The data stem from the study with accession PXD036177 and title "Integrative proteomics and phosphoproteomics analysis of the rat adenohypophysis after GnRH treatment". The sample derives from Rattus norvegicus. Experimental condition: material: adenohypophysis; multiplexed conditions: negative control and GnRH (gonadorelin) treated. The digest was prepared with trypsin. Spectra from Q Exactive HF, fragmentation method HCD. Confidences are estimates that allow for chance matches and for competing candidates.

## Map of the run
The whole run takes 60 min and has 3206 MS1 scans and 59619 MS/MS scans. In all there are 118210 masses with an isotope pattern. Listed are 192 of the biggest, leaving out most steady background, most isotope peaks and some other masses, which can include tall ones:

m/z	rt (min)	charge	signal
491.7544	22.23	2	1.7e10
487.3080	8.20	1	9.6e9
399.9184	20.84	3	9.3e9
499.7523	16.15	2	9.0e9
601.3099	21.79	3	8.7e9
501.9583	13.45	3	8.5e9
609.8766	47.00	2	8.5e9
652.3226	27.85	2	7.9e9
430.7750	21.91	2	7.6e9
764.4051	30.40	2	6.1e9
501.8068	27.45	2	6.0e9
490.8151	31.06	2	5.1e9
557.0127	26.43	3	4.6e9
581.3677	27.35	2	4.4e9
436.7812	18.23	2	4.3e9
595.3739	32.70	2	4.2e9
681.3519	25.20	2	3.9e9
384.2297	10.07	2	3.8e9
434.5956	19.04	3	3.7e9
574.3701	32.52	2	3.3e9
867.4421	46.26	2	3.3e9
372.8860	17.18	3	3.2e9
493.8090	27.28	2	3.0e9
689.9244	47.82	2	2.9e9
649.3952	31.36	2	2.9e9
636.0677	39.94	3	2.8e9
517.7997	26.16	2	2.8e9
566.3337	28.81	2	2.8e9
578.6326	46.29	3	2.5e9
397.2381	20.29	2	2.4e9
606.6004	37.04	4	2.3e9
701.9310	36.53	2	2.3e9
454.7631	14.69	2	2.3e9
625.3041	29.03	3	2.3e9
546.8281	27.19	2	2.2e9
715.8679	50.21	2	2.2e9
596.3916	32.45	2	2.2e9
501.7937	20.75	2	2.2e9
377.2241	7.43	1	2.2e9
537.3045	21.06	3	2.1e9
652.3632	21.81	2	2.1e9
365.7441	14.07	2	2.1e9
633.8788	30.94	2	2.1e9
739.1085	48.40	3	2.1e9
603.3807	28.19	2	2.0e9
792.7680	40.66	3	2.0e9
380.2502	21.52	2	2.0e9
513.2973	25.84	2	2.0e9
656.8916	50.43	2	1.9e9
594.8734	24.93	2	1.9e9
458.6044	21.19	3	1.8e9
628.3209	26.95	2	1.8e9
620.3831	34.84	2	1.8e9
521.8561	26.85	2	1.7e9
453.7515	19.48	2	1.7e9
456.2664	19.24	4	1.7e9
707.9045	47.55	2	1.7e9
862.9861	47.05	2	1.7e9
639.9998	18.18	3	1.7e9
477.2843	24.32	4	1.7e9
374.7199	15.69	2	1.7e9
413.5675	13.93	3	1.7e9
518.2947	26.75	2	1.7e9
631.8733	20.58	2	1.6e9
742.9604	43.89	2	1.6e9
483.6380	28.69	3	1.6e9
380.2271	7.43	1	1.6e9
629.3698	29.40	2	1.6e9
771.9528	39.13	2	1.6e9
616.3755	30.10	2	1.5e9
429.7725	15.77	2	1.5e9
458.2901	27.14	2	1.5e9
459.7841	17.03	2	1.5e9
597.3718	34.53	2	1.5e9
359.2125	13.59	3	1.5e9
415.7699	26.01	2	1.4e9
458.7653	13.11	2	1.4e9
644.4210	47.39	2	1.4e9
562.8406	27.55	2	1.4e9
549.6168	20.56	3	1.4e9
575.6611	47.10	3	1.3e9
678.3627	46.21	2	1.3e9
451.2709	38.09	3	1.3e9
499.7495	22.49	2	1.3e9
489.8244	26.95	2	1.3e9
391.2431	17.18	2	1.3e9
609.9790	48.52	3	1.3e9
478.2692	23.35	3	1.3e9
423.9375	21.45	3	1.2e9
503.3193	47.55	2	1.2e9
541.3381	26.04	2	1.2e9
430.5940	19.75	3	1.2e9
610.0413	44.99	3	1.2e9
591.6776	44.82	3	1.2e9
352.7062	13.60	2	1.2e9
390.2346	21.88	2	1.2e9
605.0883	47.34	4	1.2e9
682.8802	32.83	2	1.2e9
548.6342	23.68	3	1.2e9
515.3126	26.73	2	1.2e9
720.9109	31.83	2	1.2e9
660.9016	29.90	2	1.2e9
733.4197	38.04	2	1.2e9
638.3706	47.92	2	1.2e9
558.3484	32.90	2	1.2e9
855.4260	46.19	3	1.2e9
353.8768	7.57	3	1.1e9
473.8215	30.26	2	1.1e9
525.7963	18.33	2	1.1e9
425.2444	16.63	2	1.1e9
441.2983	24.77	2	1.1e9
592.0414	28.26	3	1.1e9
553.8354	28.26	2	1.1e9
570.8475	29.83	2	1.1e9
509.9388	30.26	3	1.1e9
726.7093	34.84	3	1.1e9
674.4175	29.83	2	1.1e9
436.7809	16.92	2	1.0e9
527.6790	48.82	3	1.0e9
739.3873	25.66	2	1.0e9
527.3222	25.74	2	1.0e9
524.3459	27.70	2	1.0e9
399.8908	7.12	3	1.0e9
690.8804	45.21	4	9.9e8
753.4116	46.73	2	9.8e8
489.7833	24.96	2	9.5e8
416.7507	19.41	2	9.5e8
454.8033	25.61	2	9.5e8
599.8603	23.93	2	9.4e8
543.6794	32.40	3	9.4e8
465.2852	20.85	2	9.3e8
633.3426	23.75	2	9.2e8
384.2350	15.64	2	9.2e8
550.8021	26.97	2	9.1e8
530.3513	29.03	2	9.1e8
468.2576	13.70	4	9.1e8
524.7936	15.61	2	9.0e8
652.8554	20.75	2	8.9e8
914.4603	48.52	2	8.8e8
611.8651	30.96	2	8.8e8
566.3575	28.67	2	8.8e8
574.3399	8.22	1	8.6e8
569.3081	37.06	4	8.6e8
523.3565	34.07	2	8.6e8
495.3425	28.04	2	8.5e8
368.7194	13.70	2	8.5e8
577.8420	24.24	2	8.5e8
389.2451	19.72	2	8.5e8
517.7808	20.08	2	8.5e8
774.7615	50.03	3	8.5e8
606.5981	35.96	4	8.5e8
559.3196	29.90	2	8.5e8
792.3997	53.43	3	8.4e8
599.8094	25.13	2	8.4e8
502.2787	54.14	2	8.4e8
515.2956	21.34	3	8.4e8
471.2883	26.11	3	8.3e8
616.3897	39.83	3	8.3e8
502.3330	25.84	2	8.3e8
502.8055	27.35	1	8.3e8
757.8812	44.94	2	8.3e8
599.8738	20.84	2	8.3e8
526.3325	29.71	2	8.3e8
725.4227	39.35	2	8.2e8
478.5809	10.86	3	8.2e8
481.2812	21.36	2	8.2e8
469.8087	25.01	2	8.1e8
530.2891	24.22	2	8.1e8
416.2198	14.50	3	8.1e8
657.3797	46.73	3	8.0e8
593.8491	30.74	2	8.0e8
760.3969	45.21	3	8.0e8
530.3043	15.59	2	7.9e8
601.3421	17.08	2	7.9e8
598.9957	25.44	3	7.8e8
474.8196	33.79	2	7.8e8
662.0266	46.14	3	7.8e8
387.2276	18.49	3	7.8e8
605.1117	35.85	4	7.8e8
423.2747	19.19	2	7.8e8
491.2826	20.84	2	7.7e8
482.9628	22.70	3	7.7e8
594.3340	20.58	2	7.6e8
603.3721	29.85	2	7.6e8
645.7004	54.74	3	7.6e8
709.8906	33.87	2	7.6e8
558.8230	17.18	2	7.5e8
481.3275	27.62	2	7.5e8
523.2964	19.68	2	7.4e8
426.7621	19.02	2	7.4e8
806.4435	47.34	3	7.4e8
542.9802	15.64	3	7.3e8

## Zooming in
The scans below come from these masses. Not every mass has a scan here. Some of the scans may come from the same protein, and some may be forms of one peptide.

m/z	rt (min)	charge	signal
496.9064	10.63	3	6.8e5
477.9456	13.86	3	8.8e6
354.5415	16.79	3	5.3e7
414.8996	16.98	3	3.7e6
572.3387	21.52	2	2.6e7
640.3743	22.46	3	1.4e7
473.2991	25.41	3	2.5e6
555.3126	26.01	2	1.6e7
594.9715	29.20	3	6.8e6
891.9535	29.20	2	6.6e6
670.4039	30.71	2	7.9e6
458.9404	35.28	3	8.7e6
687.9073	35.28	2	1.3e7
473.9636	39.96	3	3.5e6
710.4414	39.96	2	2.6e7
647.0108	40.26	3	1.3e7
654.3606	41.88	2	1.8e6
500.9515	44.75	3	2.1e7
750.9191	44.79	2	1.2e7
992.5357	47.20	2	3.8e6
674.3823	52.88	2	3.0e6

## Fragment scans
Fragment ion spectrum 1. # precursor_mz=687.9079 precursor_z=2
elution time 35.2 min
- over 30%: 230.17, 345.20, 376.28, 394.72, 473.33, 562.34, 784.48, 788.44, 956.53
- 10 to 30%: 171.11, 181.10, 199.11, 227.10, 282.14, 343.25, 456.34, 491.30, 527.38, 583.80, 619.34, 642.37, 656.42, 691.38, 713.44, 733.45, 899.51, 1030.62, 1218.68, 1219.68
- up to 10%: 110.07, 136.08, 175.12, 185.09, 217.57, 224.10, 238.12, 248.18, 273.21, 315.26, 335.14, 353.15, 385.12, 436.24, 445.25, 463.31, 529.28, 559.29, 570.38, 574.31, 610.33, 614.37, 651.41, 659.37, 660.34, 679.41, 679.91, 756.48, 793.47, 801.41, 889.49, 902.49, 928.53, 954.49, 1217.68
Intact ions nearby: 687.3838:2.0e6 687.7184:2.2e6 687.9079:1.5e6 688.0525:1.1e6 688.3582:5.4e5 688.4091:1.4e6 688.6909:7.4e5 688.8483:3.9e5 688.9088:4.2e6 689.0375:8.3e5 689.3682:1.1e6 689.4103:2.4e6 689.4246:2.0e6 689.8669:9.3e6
Peptide call: [TMT6plex]-DPSLPYPK[TMT6plex]
Confidence in the match: 0.95
Peaks accounted for: 136.08 Imm-Y | 230.17 tag ion | 345.20 b1 | 376.28 y1 | 473.33 y2 | 529.28 b3 | 614.37 a4 | 642.37 b4 | 733.45 y4 | 902.49 b6 | 1030.62 y7

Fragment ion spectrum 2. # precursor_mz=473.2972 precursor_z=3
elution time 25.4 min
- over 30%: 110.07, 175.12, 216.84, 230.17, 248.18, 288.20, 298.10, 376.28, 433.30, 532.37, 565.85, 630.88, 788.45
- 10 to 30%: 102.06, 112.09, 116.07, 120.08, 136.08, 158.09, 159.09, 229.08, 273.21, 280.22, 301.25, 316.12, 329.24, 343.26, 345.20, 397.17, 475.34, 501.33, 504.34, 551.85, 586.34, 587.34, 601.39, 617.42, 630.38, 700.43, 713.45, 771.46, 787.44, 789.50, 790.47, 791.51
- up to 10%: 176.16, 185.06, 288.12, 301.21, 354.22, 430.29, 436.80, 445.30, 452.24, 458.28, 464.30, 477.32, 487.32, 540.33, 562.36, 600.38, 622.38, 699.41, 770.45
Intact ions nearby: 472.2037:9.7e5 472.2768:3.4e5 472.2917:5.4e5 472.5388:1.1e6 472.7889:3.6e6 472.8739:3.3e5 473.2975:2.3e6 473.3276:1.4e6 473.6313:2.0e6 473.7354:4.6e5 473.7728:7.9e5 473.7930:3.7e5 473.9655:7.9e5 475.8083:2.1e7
Peptide call: [TMT6plex]-K[TMT6plex]ATIEELR
Confidence in the match: 0.95
Peaks accounted for: 102.06 Imm-E | 112.09 Imm-R-NH3 | 158.09 y1-NH3 | 175.12 y1 | 230.17 tag ion | 288.20 y2 | 436.80 b4²⁺ | 501.33 b5²⁺ | 565.85 b6²⁺

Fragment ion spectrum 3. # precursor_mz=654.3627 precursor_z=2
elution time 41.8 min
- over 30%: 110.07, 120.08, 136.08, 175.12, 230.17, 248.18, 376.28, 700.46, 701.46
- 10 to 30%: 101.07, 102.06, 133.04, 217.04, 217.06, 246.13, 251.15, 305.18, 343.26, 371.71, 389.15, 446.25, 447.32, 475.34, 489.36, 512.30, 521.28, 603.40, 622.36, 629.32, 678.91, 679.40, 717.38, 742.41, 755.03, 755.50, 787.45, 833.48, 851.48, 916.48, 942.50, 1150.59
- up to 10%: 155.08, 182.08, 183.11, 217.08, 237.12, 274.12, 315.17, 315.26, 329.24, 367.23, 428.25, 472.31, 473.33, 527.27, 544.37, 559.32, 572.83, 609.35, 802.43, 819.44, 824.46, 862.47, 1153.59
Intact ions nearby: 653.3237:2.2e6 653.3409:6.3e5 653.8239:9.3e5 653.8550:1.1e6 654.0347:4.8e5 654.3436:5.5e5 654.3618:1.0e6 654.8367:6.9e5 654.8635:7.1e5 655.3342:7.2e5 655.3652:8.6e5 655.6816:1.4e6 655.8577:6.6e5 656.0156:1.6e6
Peptide call: [TMT6plex]-TDLVEQAFR
Confidence in the match: 0.90
Peaks accounted for: 101.07 Imm-Q | 102.06 Imm-E | 120.08 Imm-F | 175.12 y1 | 230.17 tag ion | 446.25 b2 | 521.28 y4 | 559.32 b3 | 787.45 b5 | 862.47 y7

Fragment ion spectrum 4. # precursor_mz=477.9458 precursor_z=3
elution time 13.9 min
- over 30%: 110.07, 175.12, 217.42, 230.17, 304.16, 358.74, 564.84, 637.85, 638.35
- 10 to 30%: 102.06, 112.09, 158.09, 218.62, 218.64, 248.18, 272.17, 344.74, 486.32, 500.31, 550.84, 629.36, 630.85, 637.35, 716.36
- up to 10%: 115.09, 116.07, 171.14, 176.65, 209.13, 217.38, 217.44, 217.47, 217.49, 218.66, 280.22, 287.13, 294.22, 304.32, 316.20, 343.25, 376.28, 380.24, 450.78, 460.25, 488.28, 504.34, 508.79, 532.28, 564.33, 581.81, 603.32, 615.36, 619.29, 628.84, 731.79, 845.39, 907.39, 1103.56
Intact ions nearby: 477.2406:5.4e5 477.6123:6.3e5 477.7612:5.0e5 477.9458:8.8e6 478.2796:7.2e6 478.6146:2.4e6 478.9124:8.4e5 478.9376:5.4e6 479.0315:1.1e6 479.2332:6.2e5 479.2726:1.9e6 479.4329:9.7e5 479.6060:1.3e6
Peptide call: [TMT6plex]-K[TMT6plex]EPSVEER
Confidence in the match: 0.99
Peaks accounted for: 102.06 Imm-E | 112.09 Imm-R-NH3 | 158.09 y1-NH3 | 175.12 y1 | 230.17 tag ion | 287.13 y2-NH3 | 294.22 b1²⁺ | 304.16 y2 | 358.74 b2²⁺ | 450.78 b4²⁺ | 500.31 b5²⁺ | 532.28 y4 | 564.84 b6²⁺ | 619.29 y5 | 629.36 b7²⁺ | 716.36 y6 | 845.39 y7

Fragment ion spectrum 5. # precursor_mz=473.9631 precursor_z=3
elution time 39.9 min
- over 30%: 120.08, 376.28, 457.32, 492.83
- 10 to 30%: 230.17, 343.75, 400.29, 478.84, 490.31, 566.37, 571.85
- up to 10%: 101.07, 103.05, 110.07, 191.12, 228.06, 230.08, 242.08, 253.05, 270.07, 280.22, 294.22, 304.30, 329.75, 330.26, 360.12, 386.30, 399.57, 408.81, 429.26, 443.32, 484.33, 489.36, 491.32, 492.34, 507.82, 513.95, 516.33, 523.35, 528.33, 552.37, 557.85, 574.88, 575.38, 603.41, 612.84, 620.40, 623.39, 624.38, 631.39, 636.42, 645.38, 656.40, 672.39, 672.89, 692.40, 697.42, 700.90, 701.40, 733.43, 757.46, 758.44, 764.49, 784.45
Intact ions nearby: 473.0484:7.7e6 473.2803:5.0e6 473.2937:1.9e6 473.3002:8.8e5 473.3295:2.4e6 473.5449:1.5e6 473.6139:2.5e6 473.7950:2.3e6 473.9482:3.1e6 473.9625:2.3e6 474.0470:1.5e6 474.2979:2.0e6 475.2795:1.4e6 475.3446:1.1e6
Peptide call: [TMT6plex]-AQVQQFLK[TMT6plex]
Confidence in the match: 0.98
Peaks accounted for: 101.07 Imm-Q | 120.08 Imm-F | 230.17 tag ion | 376.28 y1 | 429.26 b2 | 489.36 y2 | 528.33 b3 | 636.42 y3 | 656.40 b4 | 764.49 y4 | 784.45 b5

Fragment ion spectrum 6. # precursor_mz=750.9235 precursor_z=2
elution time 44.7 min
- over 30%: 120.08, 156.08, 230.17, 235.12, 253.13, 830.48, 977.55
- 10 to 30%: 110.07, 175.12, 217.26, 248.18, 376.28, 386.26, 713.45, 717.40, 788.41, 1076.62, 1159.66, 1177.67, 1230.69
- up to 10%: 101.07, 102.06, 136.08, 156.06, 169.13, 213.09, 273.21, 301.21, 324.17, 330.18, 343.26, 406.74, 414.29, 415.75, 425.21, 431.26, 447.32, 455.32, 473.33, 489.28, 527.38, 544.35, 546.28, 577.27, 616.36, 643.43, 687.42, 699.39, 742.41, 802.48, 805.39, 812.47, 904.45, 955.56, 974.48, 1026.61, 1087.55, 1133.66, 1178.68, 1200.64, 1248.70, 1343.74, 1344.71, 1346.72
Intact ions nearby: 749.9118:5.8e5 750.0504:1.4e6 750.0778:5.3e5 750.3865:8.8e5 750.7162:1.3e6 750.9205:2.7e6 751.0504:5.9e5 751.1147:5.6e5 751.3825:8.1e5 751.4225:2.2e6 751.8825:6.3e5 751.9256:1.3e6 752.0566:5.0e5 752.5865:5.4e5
Peptide call: [TMT6plex]-ALLADIEAHYR
Confidence in the match: 0.99
Peaks accounted for: 102.06 Imm-E | 110.07 Imm-H | 136.08 Imm-Y | 175.12 y1 | 230.17 tag ion | 273.21 a1 | 301.21 b1 | 414.29 b2 | 527.38 b3 | 546.28 y4 | 713.45 b5 | 742.41 precursor-NH3²⁺ | 788.41 y6 | 955.56 b7 | 974.48 y8 | 1026.61 b8 | 1087.55 y9 | 1200.64 y10

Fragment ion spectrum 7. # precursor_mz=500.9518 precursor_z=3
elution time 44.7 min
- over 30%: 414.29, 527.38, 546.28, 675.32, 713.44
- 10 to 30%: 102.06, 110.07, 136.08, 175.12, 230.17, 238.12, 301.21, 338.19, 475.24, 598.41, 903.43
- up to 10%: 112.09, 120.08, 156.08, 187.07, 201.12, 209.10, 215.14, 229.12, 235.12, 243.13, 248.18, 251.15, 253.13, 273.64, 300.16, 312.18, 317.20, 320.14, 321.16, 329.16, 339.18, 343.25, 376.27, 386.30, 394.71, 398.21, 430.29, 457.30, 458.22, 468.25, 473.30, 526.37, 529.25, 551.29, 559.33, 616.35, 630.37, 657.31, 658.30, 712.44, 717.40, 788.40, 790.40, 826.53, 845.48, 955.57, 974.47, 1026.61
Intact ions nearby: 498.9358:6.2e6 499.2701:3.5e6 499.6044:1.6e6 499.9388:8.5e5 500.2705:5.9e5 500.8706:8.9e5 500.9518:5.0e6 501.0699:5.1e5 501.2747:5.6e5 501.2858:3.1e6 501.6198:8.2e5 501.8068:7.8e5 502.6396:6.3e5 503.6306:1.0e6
Same neutral mass as scan 6, in a different charge state and at about the same time. Recurring here: that scan's b3, b5, b7, b8, y1, y4, y6 and y8.
Peptide call: [TMT6plex]-ALLADIEAHYR
Confidence in the match: 0.99
Peaks accounted for: 102.06 Imm-E | 110.07 Imm-H | 112.09 Imm-R-NH3 | 136.08 Imm-Y | 175.12 y1 | 187.07 internal AD | 201.12 internal DI-CO | 209.10 internal AH | 215.14 internal IE-CO | 229.12 internal DI | 230.17 tag ion | 238.12 y3²⁺ | 243.13 internal IE | 273.64 y4²⁺ | 300.16 internal LAD | 301.21 b1 | 321.16 y2-NH3 | 329.16 y5-H2O²⁺ | 338.19 y2 | 386.30 a2 | 394.71 y6²⁺ | 414.29 b2 | 458.22 y3-NH3 | 475.24 y3 | 527.38 b3 | 529.25 y4-NH3 | 546.28 y4 | 598.41 b4 | 657.31 y5-H2O | 675.32 y5 | 713.44 b5 | 788.40 y6 | 826.53 b6 | 903.43 y7 | 955.57 b7 | 974.47 y8 | 1026.61 b8

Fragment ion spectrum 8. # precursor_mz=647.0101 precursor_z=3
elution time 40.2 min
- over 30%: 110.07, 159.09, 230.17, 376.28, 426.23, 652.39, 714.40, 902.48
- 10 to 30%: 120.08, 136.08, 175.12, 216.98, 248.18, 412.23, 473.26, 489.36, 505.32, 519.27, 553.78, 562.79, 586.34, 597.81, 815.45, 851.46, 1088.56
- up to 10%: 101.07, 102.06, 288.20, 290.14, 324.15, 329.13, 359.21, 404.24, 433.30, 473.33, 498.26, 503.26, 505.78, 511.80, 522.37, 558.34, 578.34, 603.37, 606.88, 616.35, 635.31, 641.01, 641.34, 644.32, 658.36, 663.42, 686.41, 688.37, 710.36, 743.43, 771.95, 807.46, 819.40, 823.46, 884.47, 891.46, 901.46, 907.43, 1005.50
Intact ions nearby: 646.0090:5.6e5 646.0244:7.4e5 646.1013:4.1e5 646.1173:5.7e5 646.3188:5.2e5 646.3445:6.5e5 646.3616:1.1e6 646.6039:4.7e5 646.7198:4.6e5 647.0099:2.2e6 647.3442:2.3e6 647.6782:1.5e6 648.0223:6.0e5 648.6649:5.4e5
Peptide call: [TMT6plex]-ENLQHWSYFEK[TMT6plex]
Confidence in the match: 0.99
Peaks accounted for: 101.07 Imm-Q | 102.06 Imm-E | 110.07 Imm-H | 120.08 Imm-F | 136.08 Imm-Y | 159.09 Imm-W | 230.17 tag ion | 324.15 internal HW | 359.21 b1 | 376.28 y1 | 426.23 b5²⁺ | 473.26 b2 | 505.32 y2 | 519.27 b6²⁺ | 553.78 b7-H2O²⁺ | 558.34 a3 | 562.79 b7²⁺ | 586.34 b3 | 641.01 precursor-H2O³⁺ | 641.34 precursor-NH3³⁺ | 644.32 b8²⁺ | 652.39 y3 | 686.41 a4 | 714.40 b4 | 815.45 y4 | 823.46 a5 | 851.46 b5 | 884.47 y5-H2O | 902.48 y5 | 1088.56 y6

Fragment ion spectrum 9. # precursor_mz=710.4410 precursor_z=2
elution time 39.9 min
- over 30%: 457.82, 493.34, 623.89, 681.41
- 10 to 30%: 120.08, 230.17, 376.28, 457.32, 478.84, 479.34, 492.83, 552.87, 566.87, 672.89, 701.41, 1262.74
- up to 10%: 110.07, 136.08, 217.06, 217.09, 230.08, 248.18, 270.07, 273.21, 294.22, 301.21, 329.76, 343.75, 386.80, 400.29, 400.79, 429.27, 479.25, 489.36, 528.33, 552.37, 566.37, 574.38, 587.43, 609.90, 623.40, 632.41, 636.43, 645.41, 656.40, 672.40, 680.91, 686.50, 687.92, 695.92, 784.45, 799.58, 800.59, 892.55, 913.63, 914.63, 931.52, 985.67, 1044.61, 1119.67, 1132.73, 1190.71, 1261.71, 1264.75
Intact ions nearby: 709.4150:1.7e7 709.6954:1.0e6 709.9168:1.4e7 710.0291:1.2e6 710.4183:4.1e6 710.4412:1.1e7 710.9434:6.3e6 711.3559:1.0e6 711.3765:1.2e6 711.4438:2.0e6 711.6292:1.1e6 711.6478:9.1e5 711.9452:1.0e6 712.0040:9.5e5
The same neutral mass as scan 5, in a different charge state and at about the same time. Shared peaks include that scan's b2, b3, b4, b5, y1, y2 and y3.
Peptide call: [TMT6plex]-AQVQQFLK[TMT6plex]
Confidence in the match: 0.90
Peaks accounted for: 120.08 Imm-F | 230.17 tag ion | 273.21 a1 | 301.21 b1 | 376.28 y1 | 429.27 b2 | 489.36 y2 | 528.33 b3 | 636.43 y3 | 656.40 b4 | 784.45 b5 | 892.55 y5 | 931.52 b6 | 1044.61 b7 | 1119.67 y7

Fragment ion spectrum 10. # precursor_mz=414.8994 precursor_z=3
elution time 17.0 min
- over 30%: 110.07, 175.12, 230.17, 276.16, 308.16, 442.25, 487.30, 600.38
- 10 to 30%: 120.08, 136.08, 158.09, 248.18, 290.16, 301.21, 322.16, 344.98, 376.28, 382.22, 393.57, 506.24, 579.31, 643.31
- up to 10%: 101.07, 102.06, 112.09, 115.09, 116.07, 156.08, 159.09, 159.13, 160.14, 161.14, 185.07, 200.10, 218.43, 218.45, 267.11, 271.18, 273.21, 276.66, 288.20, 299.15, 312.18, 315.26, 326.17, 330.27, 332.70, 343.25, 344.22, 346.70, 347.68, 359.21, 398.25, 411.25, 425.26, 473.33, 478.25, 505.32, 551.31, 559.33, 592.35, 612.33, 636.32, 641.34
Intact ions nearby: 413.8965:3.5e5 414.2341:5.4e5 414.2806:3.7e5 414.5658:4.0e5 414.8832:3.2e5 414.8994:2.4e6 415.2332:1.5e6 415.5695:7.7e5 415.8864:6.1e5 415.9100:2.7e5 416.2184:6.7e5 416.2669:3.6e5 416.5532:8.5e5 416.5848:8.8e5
Peptide call: [TMT6plex]-M[Oxidation]EHLAQLR
Confidence in the match: 0.95
Peaks accounted for: 101.07 Imm-Q | 102.06 Imm-E | 110.07 Imm-H | 112.09 Imm-R-NH3 | 158.09 y1-NH3 | 175.12 y1 | 230.17 tag ion | 271.18 y2-NH3 | 288.20 y2 | 322.16 b3²⁺ | 393.57 precursor-CH4SO³⁺ | 398.25 y3-H2O | 442.25 b2-CH4SO | 487.30 y4 | 506.24 b2 | 579.31 b3-CH4SO | 600.38 y5 | 643.31 b3

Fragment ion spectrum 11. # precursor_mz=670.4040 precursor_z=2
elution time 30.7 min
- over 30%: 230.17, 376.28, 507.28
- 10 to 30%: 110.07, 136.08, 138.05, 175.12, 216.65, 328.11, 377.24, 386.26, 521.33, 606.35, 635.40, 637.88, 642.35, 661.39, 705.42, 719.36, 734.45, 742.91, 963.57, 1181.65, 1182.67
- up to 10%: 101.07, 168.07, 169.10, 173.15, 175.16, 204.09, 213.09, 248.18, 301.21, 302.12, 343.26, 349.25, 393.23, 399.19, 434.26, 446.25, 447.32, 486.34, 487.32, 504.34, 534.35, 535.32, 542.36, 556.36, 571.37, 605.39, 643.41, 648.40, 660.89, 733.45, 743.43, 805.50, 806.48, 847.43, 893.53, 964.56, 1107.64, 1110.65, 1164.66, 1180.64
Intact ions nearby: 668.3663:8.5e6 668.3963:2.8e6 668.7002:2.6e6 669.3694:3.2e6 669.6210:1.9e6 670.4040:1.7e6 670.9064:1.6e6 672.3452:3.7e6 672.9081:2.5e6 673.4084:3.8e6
Peptide call: [TMT6plex]-FGTAVTSAK[TMT6plex]
Confidence in the match: 0.99
Peaks accounted for: 230.17 tag ion | 349.25 a1 | 376.28 y1 | 377.24 b1 | 434.26 b2 | 447.32 y2 | 534.35 y3 | 535.32 b3 | 606.35 b4 | 635.40 y4 | 661.39 precursor-H2O²⁺ | 705.42 b5 | 734.45 y5 | 805.50 y6 | 806.48 b6 | 963.57 y8

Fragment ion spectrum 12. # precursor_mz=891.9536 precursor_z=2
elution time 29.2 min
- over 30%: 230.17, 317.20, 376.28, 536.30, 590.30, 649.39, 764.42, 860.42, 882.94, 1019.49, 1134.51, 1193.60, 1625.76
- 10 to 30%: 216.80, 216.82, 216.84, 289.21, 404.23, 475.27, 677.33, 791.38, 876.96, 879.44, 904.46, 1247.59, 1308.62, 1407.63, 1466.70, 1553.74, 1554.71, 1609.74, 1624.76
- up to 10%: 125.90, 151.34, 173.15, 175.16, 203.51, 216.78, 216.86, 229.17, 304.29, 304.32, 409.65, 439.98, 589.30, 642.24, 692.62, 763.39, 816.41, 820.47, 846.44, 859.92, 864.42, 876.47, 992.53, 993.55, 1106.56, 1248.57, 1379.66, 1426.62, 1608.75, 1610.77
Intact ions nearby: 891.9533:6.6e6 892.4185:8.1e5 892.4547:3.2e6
Peptide call: [TMT6plex]-SSADSNLDDIC[Carbamidomethyl]K[TMT6plex]
Confidence in the match: 0.99
Peaks accounted for: 230.17 tag ion | 289.21 a1 | 317.20 b1 | 376.28 y1 | 404.23 b2 | 475.27 b3 | 536.30 y2 | 590.30 b4 | 649.39 y3 | 677.33 b5 | 764.42 y4 | 791.38 b6 | 876.47 a7 | 879.44 y5 | 882.94 precursor-H2O²⁺ | 904.46 b7 | 992.53 y6 | 1019.49 b8 | 1106.56 y7 | 1134.51 b9 | 1193.60 y8 | 1247.59 b10 | 1308.62 y9 | 1379.66 y10 | 1407.63 b11 | 1466.70 y11

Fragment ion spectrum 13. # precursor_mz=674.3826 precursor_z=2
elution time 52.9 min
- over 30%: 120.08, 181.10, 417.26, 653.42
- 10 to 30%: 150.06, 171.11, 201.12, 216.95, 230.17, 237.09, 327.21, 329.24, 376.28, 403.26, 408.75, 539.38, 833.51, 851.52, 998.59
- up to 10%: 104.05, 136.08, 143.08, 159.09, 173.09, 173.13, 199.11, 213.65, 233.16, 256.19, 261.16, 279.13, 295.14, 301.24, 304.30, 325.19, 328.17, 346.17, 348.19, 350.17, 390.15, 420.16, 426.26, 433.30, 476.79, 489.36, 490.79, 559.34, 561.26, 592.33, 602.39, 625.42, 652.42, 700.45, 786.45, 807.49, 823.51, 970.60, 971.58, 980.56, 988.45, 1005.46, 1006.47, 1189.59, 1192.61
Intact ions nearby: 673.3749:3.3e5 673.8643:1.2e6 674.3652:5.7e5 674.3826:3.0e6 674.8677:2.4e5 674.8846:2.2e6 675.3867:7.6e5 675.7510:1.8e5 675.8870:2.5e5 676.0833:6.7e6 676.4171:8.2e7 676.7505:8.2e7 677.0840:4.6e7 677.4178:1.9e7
Peptide call: [TMT6plex]-VPINPTFISM
Confidence in the match: 0.99
Peaks accounted for: 104.05 Imm-M | 120.08 Imm-F | 150.06 y1 | 171.11 internal PT-CO | 173.13 internal IS-CO | 181.10 internal PT-H2O | 199.11 internal PT | 201.12 internal IS | 230.17 tag ion | 233.16 internal FI-CO | 237.09 y2 | 261.16 internal FI | 301.24 a1 | 325.19 internal PIN | 329.24 b1 | 348.19 internal FIS | 350.17 y3 | 539.38 b3 | 653.42 b4 | 833.51 b6-H2O | 851.52 b6 | 998.59 b7

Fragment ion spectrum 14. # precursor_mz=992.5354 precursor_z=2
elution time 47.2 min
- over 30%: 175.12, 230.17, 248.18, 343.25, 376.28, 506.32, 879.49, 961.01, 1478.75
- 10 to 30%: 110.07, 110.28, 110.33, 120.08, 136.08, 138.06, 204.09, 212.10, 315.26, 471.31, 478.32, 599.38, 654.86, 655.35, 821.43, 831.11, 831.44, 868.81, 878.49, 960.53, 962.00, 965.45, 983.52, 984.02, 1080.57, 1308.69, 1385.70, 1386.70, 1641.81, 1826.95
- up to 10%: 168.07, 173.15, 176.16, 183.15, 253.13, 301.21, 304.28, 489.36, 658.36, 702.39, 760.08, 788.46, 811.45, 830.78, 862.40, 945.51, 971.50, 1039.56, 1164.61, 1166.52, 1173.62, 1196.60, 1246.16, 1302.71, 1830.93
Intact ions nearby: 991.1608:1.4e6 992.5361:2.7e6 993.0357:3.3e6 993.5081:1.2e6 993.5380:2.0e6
Peptide call: [TMT6plex]-LYPATEYEISLNSVR
Confidence in the match: 0.70
Peaks accounted for: 136.08 Imm-Y | 175.12 y1 | 230.17 tag ion | 315.26 a1 | 343.25 b1 | 478.32 a2 | 506.32 b2 | 788.46 y7 | 983.52 precursor-H2O²⁺ | 984.02 precursor-NH3²⁺ | 1080.57 y9 | 1196.60 b8 | 1478.75 y13 | 1641.81 y14

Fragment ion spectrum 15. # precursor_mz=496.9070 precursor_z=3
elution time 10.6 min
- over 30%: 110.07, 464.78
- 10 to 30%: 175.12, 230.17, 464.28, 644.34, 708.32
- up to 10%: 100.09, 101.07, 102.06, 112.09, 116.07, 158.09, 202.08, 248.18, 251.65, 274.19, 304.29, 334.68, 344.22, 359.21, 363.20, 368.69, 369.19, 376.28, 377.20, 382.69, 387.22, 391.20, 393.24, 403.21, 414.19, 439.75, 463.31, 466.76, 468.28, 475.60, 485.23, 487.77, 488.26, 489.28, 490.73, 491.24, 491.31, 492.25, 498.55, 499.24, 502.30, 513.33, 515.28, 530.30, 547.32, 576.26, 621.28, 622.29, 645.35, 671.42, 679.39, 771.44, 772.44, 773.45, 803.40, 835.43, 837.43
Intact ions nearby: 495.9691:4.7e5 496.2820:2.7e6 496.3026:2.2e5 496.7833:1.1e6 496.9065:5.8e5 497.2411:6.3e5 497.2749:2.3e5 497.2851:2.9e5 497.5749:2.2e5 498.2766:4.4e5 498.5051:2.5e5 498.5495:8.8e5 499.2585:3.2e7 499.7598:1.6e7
Peptide call: [TMT6plex]-NWNHSEETSR
Confidence in the match: 0.99
Peaks accounted for: 102.06 Imm-E | 110.07 Imm-H | 112.09 Imm-R-NH3 | 158.09 y1-NH3 | 175.12 y1 | 230.17 tag ion | 344.22 b1 | 363.20 y3 | 382.69 b4-NH3²⁺ | 391.20 b4²⁺ | 414.19 y7-H2O²⁺ | 490.73 b6-NH3²⁺ | 491.24 precursor-NH3³⁺ | 492.25 y4 | 499.24 b6²⁺ | 502.30 a2 | 530.30 b2 | 621.28 y5 | 644.34 b3 | 708.32 y6

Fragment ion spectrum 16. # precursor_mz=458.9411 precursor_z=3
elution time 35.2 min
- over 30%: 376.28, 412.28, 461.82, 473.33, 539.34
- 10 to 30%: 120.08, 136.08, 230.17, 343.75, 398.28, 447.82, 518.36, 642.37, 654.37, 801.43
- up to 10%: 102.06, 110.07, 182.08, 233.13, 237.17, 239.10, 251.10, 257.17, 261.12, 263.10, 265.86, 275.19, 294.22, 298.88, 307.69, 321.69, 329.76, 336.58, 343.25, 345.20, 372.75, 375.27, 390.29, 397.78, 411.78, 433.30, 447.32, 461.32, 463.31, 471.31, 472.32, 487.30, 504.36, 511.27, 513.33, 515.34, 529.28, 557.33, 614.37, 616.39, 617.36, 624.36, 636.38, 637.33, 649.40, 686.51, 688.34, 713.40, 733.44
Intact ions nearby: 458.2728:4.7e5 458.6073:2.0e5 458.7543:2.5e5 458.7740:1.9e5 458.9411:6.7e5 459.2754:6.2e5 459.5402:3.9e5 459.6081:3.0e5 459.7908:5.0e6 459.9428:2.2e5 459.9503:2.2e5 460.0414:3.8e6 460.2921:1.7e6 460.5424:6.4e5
The same neutral mass as scan 1, at another charge and at about the same time. The peaks in common include that scan's b1, b3, b4, y1, y2 and y4.
Peptide call: [TMT6plex]-DPSLPYPK[TMT6plex]
Confidence in the match: 0.99
Peaks accounted for: 136.08 Imm-Y | 230.17 tag ion | 237.17 y2²⁺ | 345.20 b1 | 376.28 y1 | 473.33 y2 | 511.27 b3-H2O | 529.28 b3 | 614.37 a4 | 624.36 b4-H2O | 642.37 b4 | 733.44 y4

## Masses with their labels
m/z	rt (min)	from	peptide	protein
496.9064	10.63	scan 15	[TMT6plex]-NWNHSEETSR	Sorbs3
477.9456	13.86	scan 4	[TMT6plex]-K[TMT6plex]EPSVEER	Hdgfl2
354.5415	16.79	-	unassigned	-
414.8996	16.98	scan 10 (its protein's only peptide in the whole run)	[TMT6plex]-M[Oxidation]EHLAQLR	Rrp7a (rests on one peptide)
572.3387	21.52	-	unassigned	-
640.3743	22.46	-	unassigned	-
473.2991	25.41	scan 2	[TMT6plex]-K[TMT6plex]ATIEELR	Uhrf2
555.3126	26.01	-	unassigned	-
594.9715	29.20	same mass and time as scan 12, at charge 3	[TMT6plex]-SSADSNLDDIC[Carbamidomethyl]K[TMT6plex]	Washc5
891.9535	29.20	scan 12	[TMT6plex]-SSADSNLDDIC[Carbamidomethyl]K[TMT6plex]	Washc5
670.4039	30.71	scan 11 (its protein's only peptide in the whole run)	[TMT6plex]-FGTAVTSAK[TMT6plex]	Bphl (rests on one peptide)
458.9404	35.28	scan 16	[TMT6plex]-DPSLPYPK[TMT6plex]	Washc5
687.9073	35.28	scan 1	[TMT6plex]-DPSLPYPK[TMT6plex]	Washc5
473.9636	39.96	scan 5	[TMT6plex]-AQVQQFLK[TMT6plex]	Washc5
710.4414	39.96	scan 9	[TMT6plex]-AQVQQFLK[TMT6plex]	Washc5
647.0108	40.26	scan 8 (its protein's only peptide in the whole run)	[TMT6plex]-ENLQHWSYFEK[TMT6plex]	Adprh (rests on one peptide)
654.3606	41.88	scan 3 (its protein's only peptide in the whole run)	[TMT6plex]-TDLVEQAFR	Pcmtd2 (rests on one peptide)
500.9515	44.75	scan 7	[TMT6plex]-ALLADIEAHYR	Washc5
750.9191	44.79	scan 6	[TMT6plex]-ALLADIEAHYR	Washc5
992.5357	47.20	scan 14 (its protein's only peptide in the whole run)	[TMT6plex]-LYPATEYEISLNSVR (uncertain)	Tnr, if the peptide is right (rests on one peptide)
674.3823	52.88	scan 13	[TMT6plex]-VPINPTFISM	Washc5

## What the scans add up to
- Scans 1, 5, 6, 7, 9, 12, 13 and 16: 5 peptides of WASH complex subunit 5 (Washc5, A0A8I6AFP0). These scans cover residues 177-188, 215-224, 339-346 and 986-1004 of its 1161 residues.